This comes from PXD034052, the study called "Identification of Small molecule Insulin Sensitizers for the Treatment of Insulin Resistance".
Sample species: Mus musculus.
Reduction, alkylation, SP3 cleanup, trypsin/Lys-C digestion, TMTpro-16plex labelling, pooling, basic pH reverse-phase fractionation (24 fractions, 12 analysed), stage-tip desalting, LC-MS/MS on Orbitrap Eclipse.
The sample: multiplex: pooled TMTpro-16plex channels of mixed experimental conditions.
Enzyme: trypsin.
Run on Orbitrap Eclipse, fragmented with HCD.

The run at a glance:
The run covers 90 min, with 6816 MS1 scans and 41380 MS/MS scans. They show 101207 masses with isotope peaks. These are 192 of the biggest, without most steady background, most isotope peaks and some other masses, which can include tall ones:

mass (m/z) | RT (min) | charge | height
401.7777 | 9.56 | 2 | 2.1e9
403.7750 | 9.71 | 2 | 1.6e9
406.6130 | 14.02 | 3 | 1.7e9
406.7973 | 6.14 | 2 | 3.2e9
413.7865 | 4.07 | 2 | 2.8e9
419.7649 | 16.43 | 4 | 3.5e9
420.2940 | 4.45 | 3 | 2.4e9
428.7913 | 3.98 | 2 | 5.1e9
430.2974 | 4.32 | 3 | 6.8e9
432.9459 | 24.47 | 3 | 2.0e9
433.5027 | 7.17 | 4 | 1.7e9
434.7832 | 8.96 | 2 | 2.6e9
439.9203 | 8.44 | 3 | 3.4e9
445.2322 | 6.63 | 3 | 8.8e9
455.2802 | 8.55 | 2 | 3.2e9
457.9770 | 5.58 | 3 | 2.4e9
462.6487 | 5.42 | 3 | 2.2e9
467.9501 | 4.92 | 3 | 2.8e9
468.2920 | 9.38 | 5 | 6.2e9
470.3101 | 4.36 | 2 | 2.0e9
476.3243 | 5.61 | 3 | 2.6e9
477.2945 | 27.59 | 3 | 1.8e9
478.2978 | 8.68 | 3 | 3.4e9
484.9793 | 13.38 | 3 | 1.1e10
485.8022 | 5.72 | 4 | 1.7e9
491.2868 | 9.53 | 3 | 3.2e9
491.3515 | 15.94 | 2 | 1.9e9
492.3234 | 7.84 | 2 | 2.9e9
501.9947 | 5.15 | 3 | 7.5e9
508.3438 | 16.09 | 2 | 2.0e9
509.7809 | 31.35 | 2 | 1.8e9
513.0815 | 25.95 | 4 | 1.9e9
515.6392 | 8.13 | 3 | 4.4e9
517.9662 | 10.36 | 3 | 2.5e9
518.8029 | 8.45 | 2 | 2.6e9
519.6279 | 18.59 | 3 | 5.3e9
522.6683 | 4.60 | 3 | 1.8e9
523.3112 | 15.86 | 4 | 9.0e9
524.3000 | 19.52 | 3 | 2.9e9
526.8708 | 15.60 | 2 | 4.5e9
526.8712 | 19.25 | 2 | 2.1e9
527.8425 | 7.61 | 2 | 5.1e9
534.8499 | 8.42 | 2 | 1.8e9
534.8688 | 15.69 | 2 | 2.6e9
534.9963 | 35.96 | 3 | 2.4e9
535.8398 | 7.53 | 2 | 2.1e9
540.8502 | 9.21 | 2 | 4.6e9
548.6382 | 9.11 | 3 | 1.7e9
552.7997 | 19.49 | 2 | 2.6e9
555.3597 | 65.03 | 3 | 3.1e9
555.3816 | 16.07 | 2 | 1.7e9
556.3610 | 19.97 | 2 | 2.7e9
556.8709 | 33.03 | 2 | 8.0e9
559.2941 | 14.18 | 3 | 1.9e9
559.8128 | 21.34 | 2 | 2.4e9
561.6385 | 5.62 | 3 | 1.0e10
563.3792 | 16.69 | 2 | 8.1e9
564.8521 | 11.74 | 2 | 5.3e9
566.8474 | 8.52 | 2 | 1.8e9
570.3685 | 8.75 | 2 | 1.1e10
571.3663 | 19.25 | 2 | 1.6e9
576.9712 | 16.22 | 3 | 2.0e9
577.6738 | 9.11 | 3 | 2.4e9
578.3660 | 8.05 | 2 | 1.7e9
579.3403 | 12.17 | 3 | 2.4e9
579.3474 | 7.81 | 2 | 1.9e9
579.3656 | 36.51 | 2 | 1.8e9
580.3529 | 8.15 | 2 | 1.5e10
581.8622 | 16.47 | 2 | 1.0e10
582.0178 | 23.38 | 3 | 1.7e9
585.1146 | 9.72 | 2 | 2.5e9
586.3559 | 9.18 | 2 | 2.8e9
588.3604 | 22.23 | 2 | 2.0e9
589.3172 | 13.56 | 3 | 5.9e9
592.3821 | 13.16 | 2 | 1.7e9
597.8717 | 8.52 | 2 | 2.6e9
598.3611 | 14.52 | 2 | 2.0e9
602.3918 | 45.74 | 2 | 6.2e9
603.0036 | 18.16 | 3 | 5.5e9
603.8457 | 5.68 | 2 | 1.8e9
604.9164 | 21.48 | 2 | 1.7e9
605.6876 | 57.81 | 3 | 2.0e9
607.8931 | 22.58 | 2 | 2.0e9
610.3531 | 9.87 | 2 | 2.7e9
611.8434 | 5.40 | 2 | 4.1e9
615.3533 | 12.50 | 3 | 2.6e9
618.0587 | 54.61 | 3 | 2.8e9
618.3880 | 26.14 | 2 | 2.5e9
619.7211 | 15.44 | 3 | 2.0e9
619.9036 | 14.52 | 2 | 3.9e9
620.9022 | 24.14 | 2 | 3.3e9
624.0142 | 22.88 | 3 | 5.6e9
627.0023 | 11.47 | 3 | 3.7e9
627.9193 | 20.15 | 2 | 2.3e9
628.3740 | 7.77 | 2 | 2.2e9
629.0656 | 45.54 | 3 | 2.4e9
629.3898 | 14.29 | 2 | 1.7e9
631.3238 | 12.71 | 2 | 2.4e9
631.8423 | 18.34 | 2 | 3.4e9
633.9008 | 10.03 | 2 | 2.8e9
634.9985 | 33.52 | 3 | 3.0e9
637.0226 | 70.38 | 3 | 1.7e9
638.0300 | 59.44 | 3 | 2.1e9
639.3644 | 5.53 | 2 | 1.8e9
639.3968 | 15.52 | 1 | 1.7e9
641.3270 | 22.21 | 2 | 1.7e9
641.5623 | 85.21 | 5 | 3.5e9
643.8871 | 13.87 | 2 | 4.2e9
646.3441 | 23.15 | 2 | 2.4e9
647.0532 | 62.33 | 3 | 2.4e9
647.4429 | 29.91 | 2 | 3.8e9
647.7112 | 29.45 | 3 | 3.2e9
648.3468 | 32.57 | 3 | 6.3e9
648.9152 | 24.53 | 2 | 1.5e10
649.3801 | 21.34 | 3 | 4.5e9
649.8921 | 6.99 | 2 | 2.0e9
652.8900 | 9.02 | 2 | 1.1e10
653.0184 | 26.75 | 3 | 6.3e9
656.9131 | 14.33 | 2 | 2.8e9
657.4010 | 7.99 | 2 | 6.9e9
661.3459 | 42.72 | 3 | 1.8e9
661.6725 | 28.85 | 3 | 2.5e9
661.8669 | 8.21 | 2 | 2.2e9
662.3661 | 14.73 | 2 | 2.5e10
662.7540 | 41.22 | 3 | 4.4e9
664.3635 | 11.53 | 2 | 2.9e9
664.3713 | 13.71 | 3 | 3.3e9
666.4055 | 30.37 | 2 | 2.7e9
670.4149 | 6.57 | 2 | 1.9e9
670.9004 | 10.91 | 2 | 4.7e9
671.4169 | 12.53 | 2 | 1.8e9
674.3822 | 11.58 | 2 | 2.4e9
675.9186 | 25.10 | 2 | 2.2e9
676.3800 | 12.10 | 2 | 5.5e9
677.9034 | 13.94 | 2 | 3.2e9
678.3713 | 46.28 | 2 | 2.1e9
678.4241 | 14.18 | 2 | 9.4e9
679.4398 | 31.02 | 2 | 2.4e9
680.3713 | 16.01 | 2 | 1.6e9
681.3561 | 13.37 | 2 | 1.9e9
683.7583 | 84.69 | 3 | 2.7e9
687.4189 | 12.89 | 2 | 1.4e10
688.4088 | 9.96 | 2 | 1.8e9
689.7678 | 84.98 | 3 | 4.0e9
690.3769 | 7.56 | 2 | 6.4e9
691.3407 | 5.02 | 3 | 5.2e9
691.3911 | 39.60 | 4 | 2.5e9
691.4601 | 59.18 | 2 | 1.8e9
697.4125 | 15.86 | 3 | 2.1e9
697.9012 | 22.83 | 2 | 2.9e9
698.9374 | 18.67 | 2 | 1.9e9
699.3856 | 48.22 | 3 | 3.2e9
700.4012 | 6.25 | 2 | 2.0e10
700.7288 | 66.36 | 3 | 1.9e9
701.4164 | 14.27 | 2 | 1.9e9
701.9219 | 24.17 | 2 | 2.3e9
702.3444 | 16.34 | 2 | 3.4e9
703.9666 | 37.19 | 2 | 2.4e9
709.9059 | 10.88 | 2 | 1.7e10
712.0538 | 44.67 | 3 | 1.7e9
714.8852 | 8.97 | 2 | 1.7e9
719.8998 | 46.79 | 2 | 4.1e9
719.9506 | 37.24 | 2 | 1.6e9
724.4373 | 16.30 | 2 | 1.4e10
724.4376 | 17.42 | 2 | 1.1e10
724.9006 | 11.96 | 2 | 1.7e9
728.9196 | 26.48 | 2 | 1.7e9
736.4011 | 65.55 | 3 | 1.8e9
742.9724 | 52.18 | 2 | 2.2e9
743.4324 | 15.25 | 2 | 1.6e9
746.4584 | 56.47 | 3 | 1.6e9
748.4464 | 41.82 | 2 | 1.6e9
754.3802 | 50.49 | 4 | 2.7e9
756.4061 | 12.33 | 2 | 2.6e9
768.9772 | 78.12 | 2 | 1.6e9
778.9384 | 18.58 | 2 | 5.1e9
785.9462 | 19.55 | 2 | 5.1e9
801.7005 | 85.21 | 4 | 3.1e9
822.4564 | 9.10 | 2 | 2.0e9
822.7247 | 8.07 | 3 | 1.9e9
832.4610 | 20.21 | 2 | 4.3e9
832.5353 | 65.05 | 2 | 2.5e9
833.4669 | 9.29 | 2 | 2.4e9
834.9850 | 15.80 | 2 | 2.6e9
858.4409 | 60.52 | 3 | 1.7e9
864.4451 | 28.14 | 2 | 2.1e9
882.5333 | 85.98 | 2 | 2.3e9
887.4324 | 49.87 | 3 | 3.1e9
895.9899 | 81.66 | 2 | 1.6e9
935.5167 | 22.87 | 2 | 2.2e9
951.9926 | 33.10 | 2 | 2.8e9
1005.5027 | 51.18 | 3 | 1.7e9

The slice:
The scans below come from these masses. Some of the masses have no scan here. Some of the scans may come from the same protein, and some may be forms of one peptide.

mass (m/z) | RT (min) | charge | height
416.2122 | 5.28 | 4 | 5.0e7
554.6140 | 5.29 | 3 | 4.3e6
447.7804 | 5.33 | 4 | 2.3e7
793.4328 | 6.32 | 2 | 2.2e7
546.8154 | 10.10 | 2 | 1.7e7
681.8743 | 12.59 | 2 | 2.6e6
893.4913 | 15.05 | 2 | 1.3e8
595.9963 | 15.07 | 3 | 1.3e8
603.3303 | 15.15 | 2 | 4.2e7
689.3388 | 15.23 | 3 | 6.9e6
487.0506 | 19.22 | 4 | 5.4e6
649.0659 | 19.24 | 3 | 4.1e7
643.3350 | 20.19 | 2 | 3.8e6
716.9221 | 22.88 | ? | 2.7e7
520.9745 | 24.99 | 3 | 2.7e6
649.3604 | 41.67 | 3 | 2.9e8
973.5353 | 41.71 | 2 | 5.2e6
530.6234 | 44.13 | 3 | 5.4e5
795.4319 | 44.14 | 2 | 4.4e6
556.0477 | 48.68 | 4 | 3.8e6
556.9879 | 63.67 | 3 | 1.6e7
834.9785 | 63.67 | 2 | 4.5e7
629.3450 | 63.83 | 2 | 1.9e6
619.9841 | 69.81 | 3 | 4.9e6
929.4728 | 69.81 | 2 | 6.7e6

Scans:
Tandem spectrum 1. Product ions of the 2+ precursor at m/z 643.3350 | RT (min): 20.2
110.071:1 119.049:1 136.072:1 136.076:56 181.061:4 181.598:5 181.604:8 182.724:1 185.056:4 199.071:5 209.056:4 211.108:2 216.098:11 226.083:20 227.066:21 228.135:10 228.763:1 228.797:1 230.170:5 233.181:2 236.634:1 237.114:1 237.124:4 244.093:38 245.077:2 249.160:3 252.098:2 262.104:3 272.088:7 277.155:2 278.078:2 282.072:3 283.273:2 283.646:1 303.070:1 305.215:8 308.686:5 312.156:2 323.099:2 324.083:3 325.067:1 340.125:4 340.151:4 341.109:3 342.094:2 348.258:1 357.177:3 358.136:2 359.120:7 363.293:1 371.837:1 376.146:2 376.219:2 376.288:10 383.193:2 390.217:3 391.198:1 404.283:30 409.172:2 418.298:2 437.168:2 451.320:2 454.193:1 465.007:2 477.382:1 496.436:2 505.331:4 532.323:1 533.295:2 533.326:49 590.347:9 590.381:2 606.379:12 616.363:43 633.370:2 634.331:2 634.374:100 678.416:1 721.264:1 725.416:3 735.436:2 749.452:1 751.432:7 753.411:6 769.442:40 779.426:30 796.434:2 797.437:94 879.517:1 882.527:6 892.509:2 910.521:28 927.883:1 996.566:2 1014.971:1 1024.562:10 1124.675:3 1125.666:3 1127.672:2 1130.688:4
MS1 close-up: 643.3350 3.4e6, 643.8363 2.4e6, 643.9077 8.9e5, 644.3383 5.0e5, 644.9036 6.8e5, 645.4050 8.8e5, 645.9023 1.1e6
ID: [+304.2071]-VETYLNEN (prob. 98%)
Interpreted peaks: 136.076 = immonium Y, 228.135 = internal LN, 244.093 = y2-H2O, 245.077 = y2-NH3, 249.160 = internal YL-CO, 262.104 = y2, 277.155 = internal YL, 305.215 = cleaved tag, 357.177 = internal LNE, 358.136 = y3-H2O, 359.120 = y3-NH3, 376.146 = y3, 376.288 = a1, 391.198 = internal YLN, 404.283 = b1, 505.331 = a2, 533.326 = b2, 606.379 = a3, 616.363 = b3-H2O, 634.331 = precursor-H2O++, 634.374 = b3, 769.442 = a4, 779.426 = b4-H2O, 797.437 = b4, 882.527 = a5, 892.509 = b5-H2O, 910.521 = b5, 996.566 = a6, 1024.562 = b6

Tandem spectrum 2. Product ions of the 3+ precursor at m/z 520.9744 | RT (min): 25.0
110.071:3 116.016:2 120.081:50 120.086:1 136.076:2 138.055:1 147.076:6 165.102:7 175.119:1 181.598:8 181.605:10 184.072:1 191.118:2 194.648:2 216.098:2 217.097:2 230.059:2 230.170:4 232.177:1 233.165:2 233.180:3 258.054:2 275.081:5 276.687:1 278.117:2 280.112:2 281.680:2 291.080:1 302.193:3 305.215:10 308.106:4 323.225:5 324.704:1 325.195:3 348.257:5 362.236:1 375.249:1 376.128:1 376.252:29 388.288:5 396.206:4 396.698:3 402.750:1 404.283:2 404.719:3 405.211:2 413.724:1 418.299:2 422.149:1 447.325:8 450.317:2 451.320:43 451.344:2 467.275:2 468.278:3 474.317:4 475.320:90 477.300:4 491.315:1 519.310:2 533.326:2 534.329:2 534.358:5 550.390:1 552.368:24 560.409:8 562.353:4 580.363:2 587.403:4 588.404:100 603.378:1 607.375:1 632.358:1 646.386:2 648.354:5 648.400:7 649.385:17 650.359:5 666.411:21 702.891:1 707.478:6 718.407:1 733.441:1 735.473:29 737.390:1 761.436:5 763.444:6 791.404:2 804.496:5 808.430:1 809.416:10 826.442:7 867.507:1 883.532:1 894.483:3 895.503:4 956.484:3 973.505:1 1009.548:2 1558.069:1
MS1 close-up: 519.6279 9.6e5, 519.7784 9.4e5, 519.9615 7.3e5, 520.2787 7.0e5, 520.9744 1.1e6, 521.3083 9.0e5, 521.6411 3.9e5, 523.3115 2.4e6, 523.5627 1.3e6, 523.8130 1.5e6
ID: [+304.2071]-AVIFC[+57.0215]NTK[+304.2071] (prob. 99%)
Interpreted peaks: 120.081 = immonium F, 216.098 = internal NT, 275.081 = internal C[+57.0215]N, 276.687 = y2++, 280.112 = internal FC[+57.0215]-CO, 305.215 = cleaved tag, 308.106 = internal FC[+57.0215], 324.704 = y3-H2O++, 325.195 = y3-NH3++, 348.257 = a1, 376.128 = internal C[+57.0215]NT, 376.252 = b1, 404.719 = y4-H2O++, 405.211 = y4-NH3++, 413.724 = y4++, 422.149 = internal FC[+57.0215]N, 447.325 = a2, 451.320 = y1, 475.320 = b2, 534.358 = y2-H2O, 552.368 = y2, 560.409 = a3, 588.404 = b3, 648.400 = y3-H2O, 649.385 = y3-NH3, 666.411 = y3, 707.478 = a4, 735.473 = b4, 808.430 = y4-H2O, 809.416 = y4-NH3, 826.442 = y4, 867.507 = a5, 895.503 = b5, 956.484 = y5-NH3, 973.505 = y5, 1009.548 = b6

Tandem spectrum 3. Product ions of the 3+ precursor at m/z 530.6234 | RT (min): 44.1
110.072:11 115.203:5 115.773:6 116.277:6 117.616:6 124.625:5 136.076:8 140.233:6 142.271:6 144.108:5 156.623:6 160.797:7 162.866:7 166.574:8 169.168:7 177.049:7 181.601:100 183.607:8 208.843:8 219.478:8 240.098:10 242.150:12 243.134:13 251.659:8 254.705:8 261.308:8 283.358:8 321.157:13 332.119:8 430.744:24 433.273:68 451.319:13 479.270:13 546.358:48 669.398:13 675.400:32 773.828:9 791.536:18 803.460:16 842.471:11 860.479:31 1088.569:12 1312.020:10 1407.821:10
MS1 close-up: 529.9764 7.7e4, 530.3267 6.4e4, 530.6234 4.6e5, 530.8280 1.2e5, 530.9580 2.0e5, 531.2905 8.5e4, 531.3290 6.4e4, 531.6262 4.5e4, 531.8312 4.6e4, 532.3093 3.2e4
ID: [+304.2071]-QLEQGPMIEQL (prob. 99%)
Interpreted peaks: 242.150 = y2-H2O, 243.134 = y2-NH3, 433.273 = b1, 546.358 = b2, 675.400 = b3, 803.460 = b4, 842.471 = b5-H2O, 860.479 = b5, 1088.569 = b7

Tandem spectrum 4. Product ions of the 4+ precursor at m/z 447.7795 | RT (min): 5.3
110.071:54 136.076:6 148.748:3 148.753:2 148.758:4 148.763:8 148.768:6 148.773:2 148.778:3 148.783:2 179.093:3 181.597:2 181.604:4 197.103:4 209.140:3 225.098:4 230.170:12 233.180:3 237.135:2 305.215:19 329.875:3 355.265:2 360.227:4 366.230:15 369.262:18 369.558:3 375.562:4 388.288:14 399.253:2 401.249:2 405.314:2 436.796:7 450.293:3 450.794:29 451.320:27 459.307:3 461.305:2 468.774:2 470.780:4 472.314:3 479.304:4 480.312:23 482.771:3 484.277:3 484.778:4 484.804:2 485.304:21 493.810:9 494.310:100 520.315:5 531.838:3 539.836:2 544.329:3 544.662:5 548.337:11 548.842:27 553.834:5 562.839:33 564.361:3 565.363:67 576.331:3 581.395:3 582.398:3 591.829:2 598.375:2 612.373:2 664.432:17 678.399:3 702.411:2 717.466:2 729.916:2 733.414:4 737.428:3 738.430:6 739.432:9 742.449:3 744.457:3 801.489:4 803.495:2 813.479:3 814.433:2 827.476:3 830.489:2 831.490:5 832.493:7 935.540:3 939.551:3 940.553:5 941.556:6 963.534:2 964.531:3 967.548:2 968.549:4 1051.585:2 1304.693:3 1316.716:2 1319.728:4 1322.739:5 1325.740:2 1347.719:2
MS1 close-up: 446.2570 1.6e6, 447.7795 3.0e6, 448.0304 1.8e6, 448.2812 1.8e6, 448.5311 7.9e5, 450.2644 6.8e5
ID: [+304.2071]-K[+304.2071]YSHVNK[+304.2071] (prob. 98%)
Interpreted peaks: 110.071 = immonium H, 136.076 = immonium Y, 197.103 = internal SH-CO, 209.140 = internal HV-CO, 225.098 = internal SH, 237.135 = internal HV, 305.215 = cleaved tag, 369.262 = b1++, 375.562 = b4+++, 401.249 = y4++, 450.794 = b2++, 451.320 = y1, 485.304 = b3-H2O++, 494.310 = b3++, 548.337 = y2-NH3, 553.834 = b4-H2O++, 562.839 = b4++, 565.363 = y2, 612.373 = b5++, 664.432 = y3, 801.489 = y4, 1051.585 = y6

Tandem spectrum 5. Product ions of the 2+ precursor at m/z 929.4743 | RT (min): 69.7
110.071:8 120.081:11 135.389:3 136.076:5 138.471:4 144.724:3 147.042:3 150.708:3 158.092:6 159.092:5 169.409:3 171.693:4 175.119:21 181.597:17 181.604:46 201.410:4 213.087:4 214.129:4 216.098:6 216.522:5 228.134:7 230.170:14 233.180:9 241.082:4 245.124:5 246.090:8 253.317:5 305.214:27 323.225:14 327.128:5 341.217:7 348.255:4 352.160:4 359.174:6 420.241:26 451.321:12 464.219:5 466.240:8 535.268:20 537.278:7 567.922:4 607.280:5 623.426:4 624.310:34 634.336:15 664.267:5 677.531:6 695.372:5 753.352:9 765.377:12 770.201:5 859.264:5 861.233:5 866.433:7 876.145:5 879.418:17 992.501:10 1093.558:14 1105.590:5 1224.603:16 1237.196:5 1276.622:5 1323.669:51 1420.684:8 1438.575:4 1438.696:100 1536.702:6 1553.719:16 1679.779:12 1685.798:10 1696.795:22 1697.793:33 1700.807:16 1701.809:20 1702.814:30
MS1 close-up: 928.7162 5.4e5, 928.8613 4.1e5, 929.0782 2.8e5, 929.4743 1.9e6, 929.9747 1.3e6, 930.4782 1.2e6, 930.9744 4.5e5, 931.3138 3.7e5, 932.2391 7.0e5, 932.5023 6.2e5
ID: [+304.2071]-N[+0.9840]DVMNLLESAGFSR (prob. 99%)
Interpreted peaks: 120.081 = immonium F, 158.092 = y1-NH3, 175.119 = y1, 216.098 = internal SAG, 228.134 = internal NL, 245.124 = y2-NH3, 246.090 = internal MN, 305.214 = cleaved tag, 341.217 = internal NLL, 359.174 = internal MNL, 420.241 = b1, 466.240 = y4, 535.268 = b2, 537.278 = y5, 607.280 = y6-NH3, 624.310 = y6, 634.336 = b3, 753.352 = y7, 765.377 = b4, 866.433 = y8, 879.418 = b5, 992.501 = b6, 1093.558 = y10, 1105.590 = b7, 1224.603 = y11, 1323.669 = y12, 1420.684 = y13-H2O, 1438.696 = y13

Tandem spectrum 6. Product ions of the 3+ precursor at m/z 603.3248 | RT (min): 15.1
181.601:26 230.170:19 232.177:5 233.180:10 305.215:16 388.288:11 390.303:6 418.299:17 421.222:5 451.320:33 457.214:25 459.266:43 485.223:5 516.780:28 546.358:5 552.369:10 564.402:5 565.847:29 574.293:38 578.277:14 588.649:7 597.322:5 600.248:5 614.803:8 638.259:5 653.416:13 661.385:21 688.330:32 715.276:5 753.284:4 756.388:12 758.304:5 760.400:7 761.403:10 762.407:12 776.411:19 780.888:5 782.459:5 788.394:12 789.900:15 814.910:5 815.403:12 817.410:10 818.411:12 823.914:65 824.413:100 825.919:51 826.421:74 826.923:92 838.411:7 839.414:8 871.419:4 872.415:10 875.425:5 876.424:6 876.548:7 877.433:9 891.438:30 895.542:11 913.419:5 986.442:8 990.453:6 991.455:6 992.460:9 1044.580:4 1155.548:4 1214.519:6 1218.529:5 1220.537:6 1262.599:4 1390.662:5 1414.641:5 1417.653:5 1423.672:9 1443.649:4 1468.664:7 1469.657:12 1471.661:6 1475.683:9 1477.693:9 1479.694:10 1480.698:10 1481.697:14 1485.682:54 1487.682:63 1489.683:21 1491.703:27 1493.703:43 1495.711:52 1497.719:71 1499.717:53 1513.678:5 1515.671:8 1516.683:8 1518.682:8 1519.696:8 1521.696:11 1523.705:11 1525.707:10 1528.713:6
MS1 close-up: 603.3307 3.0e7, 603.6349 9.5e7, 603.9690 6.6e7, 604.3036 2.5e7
ID: [+304.2071]-LQDDDIETTK[+304.2071] with a sodium ion in place of a proton (+21.982 Da); the site is not settled (prob. 90%)
Interpreted peaks: 305.215 = cleaved tag, 390.303 = a1, 418.299 = b1, 451.320 = y1, 459.266 = y5++, 516.780 = y6++, 546.358 = b2, 552.369 = y2, 574.293 = y7++, 597.322 = precursor-H2O+++, 653.416 = y3, 661.385 = b3, 776.411 = b4, 891.438 = b5, 1155.548 = b7, 1262.599 = y8, 1390.662 = y9

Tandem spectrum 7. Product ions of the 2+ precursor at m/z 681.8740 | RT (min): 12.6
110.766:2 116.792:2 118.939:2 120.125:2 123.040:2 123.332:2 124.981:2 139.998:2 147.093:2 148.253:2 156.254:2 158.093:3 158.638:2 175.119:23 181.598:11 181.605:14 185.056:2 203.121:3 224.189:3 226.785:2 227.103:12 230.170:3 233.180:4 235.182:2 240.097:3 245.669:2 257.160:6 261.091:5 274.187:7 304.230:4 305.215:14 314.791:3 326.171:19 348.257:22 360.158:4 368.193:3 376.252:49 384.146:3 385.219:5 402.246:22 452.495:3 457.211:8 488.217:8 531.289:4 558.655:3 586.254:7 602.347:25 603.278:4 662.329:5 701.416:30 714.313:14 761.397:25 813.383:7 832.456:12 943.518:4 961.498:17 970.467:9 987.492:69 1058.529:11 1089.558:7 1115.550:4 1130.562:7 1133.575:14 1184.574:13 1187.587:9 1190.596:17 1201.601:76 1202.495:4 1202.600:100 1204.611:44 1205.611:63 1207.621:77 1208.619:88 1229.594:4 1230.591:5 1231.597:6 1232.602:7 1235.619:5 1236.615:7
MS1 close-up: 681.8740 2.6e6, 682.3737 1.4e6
ID: [+304.2071]-APEVMEQVR (prob. 99%)
Interpreted peaks: 158.093 = y1-NH3, 175.119 = y1, 257.160 = y2-NH3, 274.187 = y2, 305.215 = cleaved tag, 326.171 = internal PEV, 348.257 = a1, 360.158 = internal EVM, 376.252 = b1, 385.219 = y3-NH3, 402.246 = y3, 457.211 = internal PEVM, 488.217 = internal VMEQ, 531.289 = y4, 586.254 = internal PEVME, 602.347 = b3, 662.329 = y5, 701.416 = b4, 714.313 = internal PEVMEQ, 761.397 = y6, 832.456 = b5, 961.498 = b6, 970.467 = y8-NH3, 987.492 = y8, 1089.558 = b7

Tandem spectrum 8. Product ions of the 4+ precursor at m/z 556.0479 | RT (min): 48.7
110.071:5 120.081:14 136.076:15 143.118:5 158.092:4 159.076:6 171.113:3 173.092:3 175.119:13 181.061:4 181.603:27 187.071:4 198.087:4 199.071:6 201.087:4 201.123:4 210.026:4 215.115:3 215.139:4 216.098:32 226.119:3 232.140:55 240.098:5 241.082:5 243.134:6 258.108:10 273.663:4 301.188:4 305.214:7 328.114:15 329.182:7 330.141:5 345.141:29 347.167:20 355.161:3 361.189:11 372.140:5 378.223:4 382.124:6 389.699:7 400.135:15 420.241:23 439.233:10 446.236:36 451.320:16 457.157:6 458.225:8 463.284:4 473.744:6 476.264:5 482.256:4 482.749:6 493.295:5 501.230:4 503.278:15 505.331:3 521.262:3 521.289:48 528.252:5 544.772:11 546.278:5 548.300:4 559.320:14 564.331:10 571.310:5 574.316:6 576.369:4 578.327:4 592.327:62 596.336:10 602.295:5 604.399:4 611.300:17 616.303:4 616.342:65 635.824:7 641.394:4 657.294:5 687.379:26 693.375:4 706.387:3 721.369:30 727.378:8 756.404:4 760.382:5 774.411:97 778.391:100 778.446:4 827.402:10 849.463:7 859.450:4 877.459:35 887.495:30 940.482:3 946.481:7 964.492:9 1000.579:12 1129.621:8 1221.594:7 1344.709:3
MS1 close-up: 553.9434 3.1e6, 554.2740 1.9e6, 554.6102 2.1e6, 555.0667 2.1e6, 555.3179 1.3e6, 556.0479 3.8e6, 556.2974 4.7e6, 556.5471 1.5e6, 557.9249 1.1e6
ID: [+304.2071]-DTAEGVSQELISAGLVDGR (prob. 99%)
Interpreted peaks: 143.118 = internal GL-CO, 158.092 = y1-NH3, 159.076 = internal SA, 171.113 = internal GL, 173.092 = internal TA, 175.119 = y1, 187.071 = internal EG, 198.087 = internal SQ-H2O, 201.087 = internal AE, 201.123 = internal IS, 215.115 = y2-NH3, 215.139 = internal EL-CO, 216.098 = internal SQ, 232.140 = y2, 240.098 = internal QE-H2O, 243.134 = internal EL, 258.108 = internal QE, 305.214 = cleaved tag, 329.182 = internal ISAG, 330.141 = y3-NH3, 345.141 = internal SQE, 347.167 = y3, 420.241 = b1, 446.236 = y4, 458.225 = internal SQEL, 493.295 = a2, 503.278 = b2-H2O, 521.289 = b2, 559.320 = y5, 564.331 = a3, 574.316 = b3-H2O, 592.327 = b3, 616.342 = y6, 687.379 = y7, 693.375 = a4, 721.369 = b4, 756.404 = y8-H2O, 760.382 = b5-H2O, 774.411 = y8, 778.391 = b5, 849.463 = a6, 859.450 = b6-H2O, 877.459 = b6, 887.495 = y9, 946.481 = b7-H2O, 964.492 = b7, 1000.579 = y10, 1129.621 = y11, 1221.594 = b9, 1344.709 = y13

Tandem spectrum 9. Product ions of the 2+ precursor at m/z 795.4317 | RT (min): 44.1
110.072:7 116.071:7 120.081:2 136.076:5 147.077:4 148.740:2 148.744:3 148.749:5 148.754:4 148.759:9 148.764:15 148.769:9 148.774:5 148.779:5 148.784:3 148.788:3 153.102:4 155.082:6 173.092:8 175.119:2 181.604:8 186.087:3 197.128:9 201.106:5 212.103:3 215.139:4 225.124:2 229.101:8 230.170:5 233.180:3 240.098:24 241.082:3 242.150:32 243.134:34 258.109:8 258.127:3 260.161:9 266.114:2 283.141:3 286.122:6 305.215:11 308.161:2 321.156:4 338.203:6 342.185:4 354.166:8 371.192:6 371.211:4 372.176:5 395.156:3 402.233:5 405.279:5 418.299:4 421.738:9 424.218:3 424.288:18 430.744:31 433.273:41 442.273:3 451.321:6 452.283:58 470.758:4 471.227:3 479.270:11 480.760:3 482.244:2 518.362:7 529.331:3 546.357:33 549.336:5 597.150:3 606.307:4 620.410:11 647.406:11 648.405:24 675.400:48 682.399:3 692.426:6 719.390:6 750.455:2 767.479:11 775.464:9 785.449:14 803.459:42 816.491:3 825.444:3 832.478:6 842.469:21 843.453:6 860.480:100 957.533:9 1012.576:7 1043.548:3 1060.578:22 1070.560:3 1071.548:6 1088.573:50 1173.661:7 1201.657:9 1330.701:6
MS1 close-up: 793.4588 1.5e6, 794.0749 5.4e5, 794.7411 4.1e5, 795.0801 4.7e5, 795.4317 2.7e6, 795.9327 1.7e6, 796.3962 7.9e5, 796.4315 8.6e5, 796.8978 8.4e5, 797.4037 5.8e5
Same neutral mass as scan 3, in a different charge state and at about the same time. The peaks in common include scan 3's b1, b2, b3, b4, b5 and b7.
ID: [+304.2071]-QLEQGPMIEQL (prob. 99%)
Interpreted peaks: 155.082 = internal GP, 186.087 = internal QG, 201.106 = internal PM-CO, 229.101 = internal PM, 240.098 = internal EQ-H2O, 242.150 = y2-H2O, 243.134 = y2-NH3, 258.109 = internal EQ, 260.161 = y2, 283.141 = internal QGP, 286.122 = internal GPM, 305.215 = cleaved tag, 342.185 = internal PMI, 371.192 = y3-H2O, 372.176 = y3-NH3, 405.279 = a1, 433.273 = b1, 471.227 = internal PMIE, 518.362 = a2, 529.331 = b2-NH3, 546.357 = b2, 647.406 = a3, 675.400 = b3, 775.464 = a4, 785.449 = b4-H2O, 803.459 = b4, 842.469 = b5-H2O, 843.453 = b5-NH3, 860.480 = b5, 957.533 = b6, 1060.578 = a7, 1070.560 = b7-H2O, 1071.548 = b7-NH3, 1088.573 = b7, 1173.661 = a8, 1201.657 = b8, 1330.701 = b9

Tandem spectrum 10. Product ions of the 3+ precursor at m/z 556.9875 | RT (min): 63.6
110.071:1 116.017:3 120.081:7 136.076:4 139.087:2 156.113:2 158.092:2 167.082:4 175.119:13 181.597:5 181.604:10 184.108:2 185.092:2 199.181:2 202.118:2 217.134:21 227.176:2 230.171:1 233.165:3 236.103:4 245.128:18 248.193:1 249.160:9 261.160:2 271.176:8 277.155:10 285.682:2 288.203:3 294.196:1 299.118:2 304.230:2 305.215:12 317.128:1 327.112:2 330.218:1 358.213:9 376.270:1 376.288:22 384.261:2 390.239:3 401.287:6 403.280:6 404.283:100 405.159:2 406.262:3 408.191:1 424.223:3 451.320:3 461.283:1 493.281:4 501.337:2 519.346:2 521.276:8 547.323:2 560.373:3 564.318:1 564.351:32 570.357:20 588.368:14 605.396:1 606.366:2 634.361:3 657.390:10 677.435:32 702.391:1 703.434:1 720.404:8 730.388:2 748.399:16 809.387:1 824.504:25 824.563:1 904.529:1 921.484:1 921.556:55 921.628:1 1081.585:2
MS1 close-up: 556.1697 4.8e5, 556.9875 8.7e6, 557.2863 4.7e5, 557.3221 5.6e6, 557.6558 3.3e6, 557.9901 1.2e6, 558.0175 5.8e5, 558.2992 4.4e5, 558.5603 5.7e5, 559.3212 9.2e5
ID: [+304.2071]-VPSC[+57.0215]PFIYIIR (prob. 99%)
Interpreted peaks: 120.081 = immonium F, 136.076 = immonium Y, 158.092 = y1-NH3, 167.082 = internal PS-H2O, 175.119 = y1, 185.092 = internal PS, 199.181 = internal II-CO, 217.134 = internal PF-CO, 227.176 = internal II, 233.165 = internal FI-CO, 245.128 = internal PF, 249.160 = internal IY-CO, 261.160 = internal FI, 271.176 = y2-NH3, 277.155 = internal IY, 288.203 = y2, 305.215 = cleaved tag, 358.213 = internal PFI, 376.288 = a1, 384.261 = y3-NH3, 390.239 = internal IYI, 401.287 = y3, 404.283 = b1, 405.159 = internal C[+57.0215]PF, 424.223 = internal FIY, 461.283 = y7++, 501.337 = b2, 521.276 = internal PFIY, 547.323 = y4-NH3, 560.373 = a3, 564.351 = y4, 570.357 = b3-H2O, 588.368 = b3, 634.361 = internal PFIYI, 677.435 = y5, 720.404 = a4, 730.388 = b4-H2O, 748.399 = b4, 824.504 = y6, 904.529 = y7-NH3, 921.556 = y7, 1081.585 = y8

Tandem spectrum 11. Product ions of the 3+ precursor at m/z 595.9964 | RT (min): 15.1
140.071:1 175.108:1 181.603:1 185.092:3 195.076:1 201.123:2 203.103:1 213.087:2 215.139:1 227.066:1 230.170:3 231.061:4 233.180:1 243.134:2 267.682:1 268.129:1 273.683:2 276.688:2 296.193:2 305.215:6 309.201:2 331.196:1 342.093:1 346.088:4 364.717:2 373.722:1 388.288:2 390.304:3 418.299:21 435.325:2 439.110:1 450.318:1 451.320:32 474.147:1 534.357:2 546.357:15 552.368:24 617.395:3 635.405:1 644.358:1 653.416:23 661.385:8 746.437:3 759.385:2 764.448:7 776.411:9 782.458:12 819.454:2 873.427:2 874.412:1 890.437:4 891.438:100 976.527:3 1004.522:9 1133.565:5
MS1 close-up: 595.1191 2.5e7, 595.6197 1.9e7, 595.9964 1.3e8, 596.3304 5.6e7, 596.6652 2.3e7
Relative to scan 6, the neutral mass is about 21.99 Da lighter. Shared peaks include that scan's b1, b2, b3, b4, b5, y1, y2 and y3. Moved by the same mass: scan 6's b7 to 1133.565.
ID: [+304.2071]-LQDDDIETTK[+304.2071] (prob. 99%)
Interpreted peaks: 175.108 = internal TT-CO, 185.092 = internal TT-H2O, 203.103 = internal TT, 215.139 = internal IE-CO, 231.061 = internal DD, 243.134 = internal IE, 267.682 = y2-H2O++, 276.688 = y2++, 305.215 = cleaved tag, 346.088 = internal DDD, 390.304 = a1, 418.299 = b1, 451.320 = y1, 474.147 = internal QDDD, 534.357 = y2-H2O, 546.357 = b2, 552.368 = y2, 635.405 = y3-H2O, 644.358 = b3-NH3, 653.416 = y3, 661.385 = b3, 759.385 = b4-NH3, 764.448 = y4-H2O, 776.411 = b4, 782.458 = y4, 873.427 = b5-H2O, 874.412 = b5-NH3, 891.438 = b5, 976.527 = a6, 1004.522 = b6, 1133.565 = b7

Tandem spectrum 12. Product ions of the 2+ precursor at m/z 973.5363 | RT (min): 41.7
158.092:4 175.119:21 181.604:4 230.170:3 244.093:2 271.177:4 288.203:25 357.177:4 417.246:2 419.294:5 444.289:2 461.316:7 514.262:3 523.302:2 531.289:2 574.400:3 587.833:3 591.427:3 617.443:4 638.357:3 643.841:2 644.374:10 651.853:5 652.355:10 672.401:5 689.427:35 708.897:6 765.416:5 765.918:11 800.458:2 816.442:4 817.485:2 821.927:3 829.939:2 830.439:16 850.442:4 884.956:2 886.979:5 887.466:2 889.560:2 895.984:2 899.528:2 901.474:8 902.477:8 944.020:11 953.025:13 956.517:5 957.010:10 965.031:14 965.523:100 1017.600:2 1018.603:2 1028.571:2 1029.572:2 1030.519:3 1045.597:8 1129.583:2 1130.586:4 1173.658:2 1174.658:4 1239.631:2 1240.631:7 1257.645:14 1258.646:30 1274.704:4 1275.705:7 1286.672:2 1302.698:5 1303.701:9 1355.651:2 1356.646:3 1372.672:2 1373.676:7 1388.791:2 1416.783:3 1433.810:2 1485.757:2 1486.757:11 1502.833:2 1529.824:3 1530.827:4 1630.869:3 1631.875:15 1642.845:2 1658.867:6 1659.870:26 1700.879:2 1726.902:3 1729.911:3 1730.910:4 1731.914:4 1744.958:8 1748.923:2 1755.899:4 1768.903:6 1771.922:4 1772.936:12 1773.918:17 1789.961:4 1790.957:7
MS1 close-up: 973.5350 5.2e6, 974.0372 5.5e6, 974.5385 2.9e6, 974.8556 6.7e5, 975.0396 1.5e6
ID: [+304.2071]-RLDQVEQELNELR (prob. 99%)
Interpreted peaks: 158.092 = y1-NH3, 175.119 = y1, 271.177 = y2-NH3, 288.203 = y2, 357.177 = internal LDQ, 417.246 = y3, 461.316 = b1, 514.262 = y4-NH3, 523.302 = b6++, 531.289 = y4, 574.400 = b2, 644.374 = y5, 651.853 = b8++, 672.401 = b3-NH3, 689.427 = b3, 765.416 = b10++, 800.458 = b4-NH3, 817.485 = b4, 829.939 = b11++, 899.528 = b5-NH3, 901.474 = y7, 902.477 = y7 iso1, 965.031 = precursor-NH3++, 1017.600 = a6, 1018.603 = a6 iso1, 1028.571 = b6-NH3, 1029.572 = b6-NH3 iso1, 1030.519 = y8, 1045.597 = b6, 1129.583 = y9, 1173.658 = b7, 1239.631 = y10-H2O, 1257.645 = y10, 1274.704 = a8, 1302.698 = b8, 1355.651 = y11-NH3, 1356.646 = y11-NH3 iso1, 1372.672 = y11, 1485.757 = y12, 1529.824 = b10, 1530.827 = b10 iso1, 1630.869 = a11, 1658.867 = b11

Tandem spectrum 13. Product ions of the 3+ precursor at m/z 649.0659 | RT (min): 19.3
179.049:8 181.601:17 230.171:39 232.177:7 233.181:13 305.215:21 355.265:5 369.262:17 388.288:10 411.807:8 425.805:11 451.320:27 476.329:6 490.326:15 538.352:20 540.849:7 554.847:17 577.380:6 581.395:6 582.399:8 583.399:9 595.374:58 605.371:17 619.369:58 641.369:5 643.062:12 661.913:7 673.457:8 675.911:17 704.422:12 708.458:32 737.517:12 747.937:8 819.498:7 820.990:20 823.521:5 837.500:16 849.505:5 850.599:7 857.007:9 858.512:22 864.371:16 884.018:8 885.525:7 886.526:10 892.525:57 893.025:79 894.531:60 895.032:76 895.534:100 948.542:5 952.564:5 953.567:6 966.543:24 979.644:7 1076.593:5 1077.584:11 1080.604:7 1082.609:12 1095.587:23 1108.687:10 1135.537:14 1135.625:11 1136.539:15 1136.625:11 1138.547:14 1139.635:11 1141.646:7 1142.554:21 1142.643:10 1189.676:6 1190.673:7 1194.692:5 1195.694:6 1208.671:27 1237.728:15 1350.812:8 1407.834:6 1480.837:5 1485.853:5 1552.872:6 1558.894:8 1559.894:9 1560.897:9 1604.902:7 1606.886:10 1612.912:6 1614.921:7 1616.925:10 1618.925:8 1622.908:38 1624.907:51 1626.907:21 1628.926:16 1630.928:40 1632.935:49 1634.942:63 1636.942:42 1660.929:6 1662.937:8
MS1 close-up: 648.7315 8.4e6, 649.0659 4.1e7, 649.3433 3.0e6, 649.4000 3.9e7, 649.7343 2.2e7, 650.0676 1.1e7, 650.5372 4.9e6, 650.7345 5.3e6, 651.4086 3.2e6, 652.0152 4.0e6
ID: [+304.2071]-K[+304.2071]IEEELSGK[+304.2071] (prob. 85%); or [+304.2071]-K[+304.2071]IEEELGSK[+304.2071] (prob. 15%)
The peaks leave doubt about the order of one residue pair.
Interpreted peaks, assuming the first: 305.215 = cleaved tag, 369.262 = b1++, 425.805 = b2++, 451.320 = y1, 490.326 = b3++, 554.847 = b4++, 595.374 = y3, 619.369 = b5++, 643.062 = precursor-H2O+++, 675.911 = b6++, 708.458 = y4, 737.517 = b1, 747.937 = b8++, 819.498 = y5-H2O, 837.500 = y5, 850.599 = b2, 966.543 = y6, 979.644 = b3, 1077.584 = y7-H2O, 1095.587 = y7, 1108.687 = b4, 1208.671 = y8, 1237.728 = b5, 1350.812 = b6

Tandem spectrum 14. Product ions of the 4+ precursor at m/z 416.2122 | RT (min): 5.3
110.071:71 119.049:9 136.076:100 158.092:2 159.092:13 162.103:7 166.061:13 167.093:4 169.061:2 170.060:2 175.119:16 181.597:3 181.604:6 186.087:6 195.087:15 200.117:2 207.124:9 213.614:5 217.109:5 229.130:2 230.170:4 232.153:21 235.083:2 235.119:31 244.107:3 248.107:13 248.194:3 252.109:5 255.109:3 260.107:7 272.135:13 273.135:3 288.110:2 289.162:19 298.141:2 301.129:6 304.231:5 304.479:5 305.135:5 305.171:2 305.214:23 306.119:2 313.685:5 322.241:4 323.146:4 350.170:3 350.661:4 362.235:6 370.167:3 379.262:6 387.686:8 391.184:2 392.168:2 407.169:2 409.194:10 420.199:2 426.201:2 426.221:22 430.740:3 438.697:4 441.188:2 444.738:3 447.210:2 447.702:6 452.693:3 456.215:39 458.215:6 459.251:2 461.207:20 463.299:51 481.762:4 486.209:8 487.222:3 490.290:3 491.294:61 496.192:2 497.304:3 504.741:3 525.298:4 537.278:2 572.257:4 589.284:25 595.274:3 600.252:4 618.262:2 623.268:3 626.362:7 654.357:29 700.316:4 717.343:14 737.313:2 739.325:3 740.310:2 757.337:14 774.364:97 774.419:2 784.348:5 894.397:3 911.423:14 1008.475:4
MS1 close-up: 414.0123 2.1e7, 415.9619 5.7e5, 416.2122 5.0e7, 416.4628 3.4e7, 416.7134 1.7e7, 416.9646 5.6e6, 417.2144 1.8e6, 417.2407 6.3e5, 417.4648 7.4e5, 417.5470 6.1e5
ID: [+304.2071]-WYPHGQYHNR (prob. 99%)
Interpreted peaks: 110.071 = immonium H, 136.076 = immonium Y, 158.092 = y1-NH3, 159.092 = immonium W, 167.093 = internal HG-CO, 175.119 = y1, 186.087 = internal GQ, 195.087 = internal HG, 207.124 = internal PH-CO, 213.614 = y3++, 235.119 = internal PH, 252.109 = internal HN, 272.135 = y2-NH3, 273.135 = internal YH-CO, 289.162 = y2, 301.129 = internal YH, 304.479 = y7+++, 305.214 = cleaved tag, 323.146 = internal HGQ, 350.661 = y5-NH3++, 387.686 = y6++, 391.184 = y9+++, 409.194 = y3-NH3, 420.199 = internal PHGQ, 426.221 = y3, 444.738 = b4++, 447.702 = y7-NH3++, 456.215 = y7++, 463.299 = a1, 486.209 = internal HGQY, 491.294 = b1, 504.741 = y8++, 537.278 = b6++, 572.257 = y4-NH3, 589.284 = y4, 626.362 = a2, 654.357 = b2, 700.316 = y5-NH3, 717.343 = y5, 757.337 = y6-NH3, 774.364 = y6, 894.397 = y7-NH3, 911.423 = y7, 1008.475 = y8

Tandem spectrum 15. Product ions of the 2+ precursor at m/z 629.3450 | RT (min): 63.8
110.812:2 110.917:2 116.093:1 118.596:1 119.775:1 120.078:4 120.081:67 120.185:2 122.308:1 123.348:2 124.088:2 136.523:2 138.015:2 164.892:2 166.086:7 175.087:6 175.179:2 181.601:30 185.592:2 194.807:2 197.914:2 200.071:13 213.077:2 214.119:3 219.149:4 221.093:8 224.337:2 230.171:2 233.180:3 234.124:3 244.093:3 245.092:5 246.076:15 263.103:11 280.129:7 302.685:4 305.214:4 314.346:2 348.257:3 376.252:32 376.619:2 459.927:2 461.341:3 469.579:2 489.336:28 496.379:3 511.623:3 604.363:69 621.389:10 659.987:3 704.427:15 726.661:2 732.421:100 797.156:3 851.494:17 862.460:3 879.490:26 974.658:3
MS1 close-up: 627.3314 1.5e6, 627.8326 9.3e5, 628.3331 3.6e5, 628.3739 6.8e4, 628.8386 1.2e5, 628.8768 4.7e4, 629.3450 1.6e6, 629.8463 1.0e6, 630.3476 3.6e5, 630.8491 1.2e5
ID: [+304.2071]-ALDQFVNF (prob. 99%)
Interpreted peaks: 120.081 = immonium F, 166.086 = y1, 214.119 = internal VN, 244.093 = internal DQ, 263.103 = y2-NH3, 280.129 = y2, 305.214 = cleaved tag, 348.257 = a1, 376.252 = b1, 461.341 = a2, 489.336 = b2, 604.363 = b3, 704.427 = a4, 732.421 = b4, 851.494 = a5, 862.460 = b5-NH3, 879.490 = b5

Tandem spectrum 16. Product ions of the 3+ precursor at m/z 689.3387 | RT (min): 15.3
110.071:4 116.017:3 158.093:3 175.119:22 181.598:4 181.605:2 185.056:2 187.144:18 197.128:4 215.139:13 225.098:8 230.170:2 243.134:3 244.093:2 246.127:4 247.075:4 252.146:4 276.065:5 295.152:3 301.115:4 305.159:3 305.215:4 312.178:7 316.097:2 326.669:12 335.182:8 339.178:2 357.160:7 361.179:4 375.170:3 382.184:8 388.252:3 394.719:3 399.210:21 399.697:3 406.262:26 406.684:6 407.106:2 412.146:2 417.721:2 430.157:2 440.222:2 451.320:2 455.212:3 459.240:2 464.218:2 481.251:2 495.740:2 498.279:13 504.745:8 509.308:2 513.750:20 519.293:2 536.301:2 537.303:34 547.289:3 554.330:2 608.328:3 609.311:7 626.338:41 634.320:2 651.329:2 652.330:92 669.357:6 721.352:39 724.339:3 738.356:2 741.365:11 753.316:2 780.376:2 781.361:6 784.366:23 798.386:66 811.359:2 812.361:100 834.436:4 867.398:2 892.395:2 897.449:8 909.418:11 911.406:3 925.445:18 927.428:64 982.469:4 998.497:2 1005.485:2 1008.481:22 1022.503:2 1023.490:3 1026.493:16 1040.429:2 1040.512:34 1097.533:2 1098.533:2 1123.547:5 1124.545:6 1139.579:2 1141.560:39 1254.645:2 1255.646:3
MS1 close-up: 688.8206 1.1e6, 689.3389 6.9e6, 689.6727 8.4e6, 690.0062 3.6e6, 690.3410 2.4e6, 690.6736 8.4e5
ID: [+304.2071]-TMDC[+57.0215]ITLEGDQVSHR (prob. 99%)
Interpreted peaks: 110.071 = immonium H, 158.093 = y1-NH3, 175.119 = y1, 187.144 = internal IT-CO, 197.128 = internal IT-H2O, 215.139 = internal IT, 225.098 = internal SH, 243.134 = internal LE, 244.093 = internal DQ, 247.075 = internal MD, 276.065 = internal DC[+57.0215], 295.152 = y2-NH3, 301.115 = internal GDQ, 305.159 = y5-NH3++, 305.215 = cleaved tag, 312.178 = y2, 357.160 = internal C[+57.0215]IT-H2O, 375.170 = internal C[+57.0215]IT, 382.184 = y3-NH3, 399.210 = y3, 399.697 = y7++, 406.262 = b1, 407.106 = internal MDC[+57.0215], 430.157 = internal EGDQ, 455.212 = y8-H2O++, 464.218 = y8++, 481.251 = y4-NH3, 498.279 = y4, 509.308 = a2, 519.293 = b2-H2O, 537.303 = b2, 608.328 = y5-H2O, 609.311 = y5-NH3, 626.338 = y5, 634.320 = b3-H2O, 652.330 = b3, 724.339 = y6-NH3, 741.365 = y6, 780.376 = y7-H2O, 781.361 = y7-NH3, 784.366 = a4, 798.386 = y7, 812.361 = b4, 897.449 = a5, 909.418 = y8-H2O, 925.445 = b5, 927.428 = y8, 998.497 = a6, 1008.481 = b6-H2O, 1022.503 = y9-H2O, 1023.490 = y9-NH3, 1026.493 = b6, 1040.512 = y9, 1123.547 = y10-H2O, 1124.545 = y10-H2O iso1, 1139.579 = b7, 1141.560 = y10, 1254.645 = y11

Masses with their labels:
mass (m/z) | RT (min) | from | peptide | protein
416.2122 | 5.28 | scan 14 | [+304.2071]-WYPHGQYHNR | Mrpl42
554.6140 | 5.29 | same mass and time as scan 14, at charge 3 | [+304.2071]-WYPHGQYHNR | Mrpl42
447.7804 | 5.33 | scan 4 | [+304.2071]-K[+304.2071]YSHVNK[+304.2071] | Smc3
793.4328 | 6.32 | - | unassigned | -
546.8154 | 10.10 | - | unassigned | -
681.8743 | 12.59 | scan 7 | [+304.2071]-APEVMEQVR | Oxsr1 (or a close relative)
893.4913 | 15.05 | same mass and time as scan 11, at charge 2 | [+304.2071]-LQDDDIETTK[+304.2071] | Nup85
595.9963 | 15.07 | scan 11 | [+304.2071]-LQDDDIETTK[+304.2071] | Nup85
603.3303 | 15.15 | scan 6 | [+304.2071]-LQDDDIETTK[+304.2071], carrying a sodium ion in place of a proton (+21.982 Da) at an undetermined site | Nup85
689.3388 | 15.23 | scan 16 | [+304.2071]-TMDC[+57.0215]ITLEGDQVSHR | Smc3
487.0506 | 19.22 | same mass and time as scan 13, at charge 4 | [+304.2071]-K[+304.2071]IEEELSGK[+304.2071] | Nup85
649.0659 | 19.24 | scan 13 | [+304.2071]-K[+304.2071]IEEELSGK[+304.2071] | Nup85
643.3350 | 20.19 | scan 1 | [+304.2071]-VETYLNEN | Smc3
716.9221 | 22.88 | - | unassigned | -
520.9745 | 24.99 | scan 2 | [+304.2071]-AVIFC[+57.0215]NTK[+304.2071] | Eif4a3
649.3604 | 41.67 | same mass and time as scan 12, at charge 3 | [+304.2071]-RLDQVEQELNELR | Smc3
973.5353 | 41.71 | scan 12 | [+304.2071]-RLDQVEQELNELR | Smc3
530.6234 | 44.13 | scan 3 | [+304.2071]-QLEQGPMIEQL | Mrpl42
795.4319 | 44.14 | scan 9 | [+304.2071]-QLEQGPMIEQL | Mrpl42
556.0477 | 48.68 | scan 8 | [+304.2071]-DTAEGVSQELISAGLVDGR | Oxsr1
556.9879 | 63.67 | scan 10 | [+304.2071]-VPSC[+57.0215]PFIYIIR | Nup85
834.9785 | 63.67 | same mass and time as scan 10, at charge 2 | [+304.2071]-VPSC[+57.0215]PFIYIIR | Nup85
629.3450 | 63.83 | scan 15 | [+304.2071]-ALDQFVNF | Smc3
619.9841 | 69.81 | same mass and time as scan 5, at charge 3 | [+304.2071]-N[+0.9840]DVMNLLESAGFSR | Smc3
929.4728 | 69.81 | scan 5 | [+304.2071]-N[+0.9840]DVMNLLESAGFSR | Smc3

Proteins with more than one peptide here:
- Scans 1, 4, 5, 12, 15 and 16: 6 peptides of Structural maintenance of chromosomes protein 3 (Smc3, Q9CW03). These scans cover residues 119-132, 647-661, 828-835, 839-851, 978-984 and 986-993 of its 1217 residues.
- Scans 3, 9 and 14: 2 peptides of Large ribosomal subunit protein mL42 (Mrpl42, Q9CPV3). These scans cover residues 102-112 and 123-132 of its 142 residues.
- Scans 6, 10, 11 and 13: 3 peptides of Nuclear pore complex protein Nup85 (Nup85, Q8R480). These scans cover residues 48-58, 84-92 and 622-631 of its 656 residues.
- Scans 7 and 8: 2 peptides of Serine/threonine-protein kinase OSR1 (Oxsr1, Q6P9R2). These scans cover residues 194-202 and 459-477 of its 527 residues. 1 of the peptides could also come from a close relative.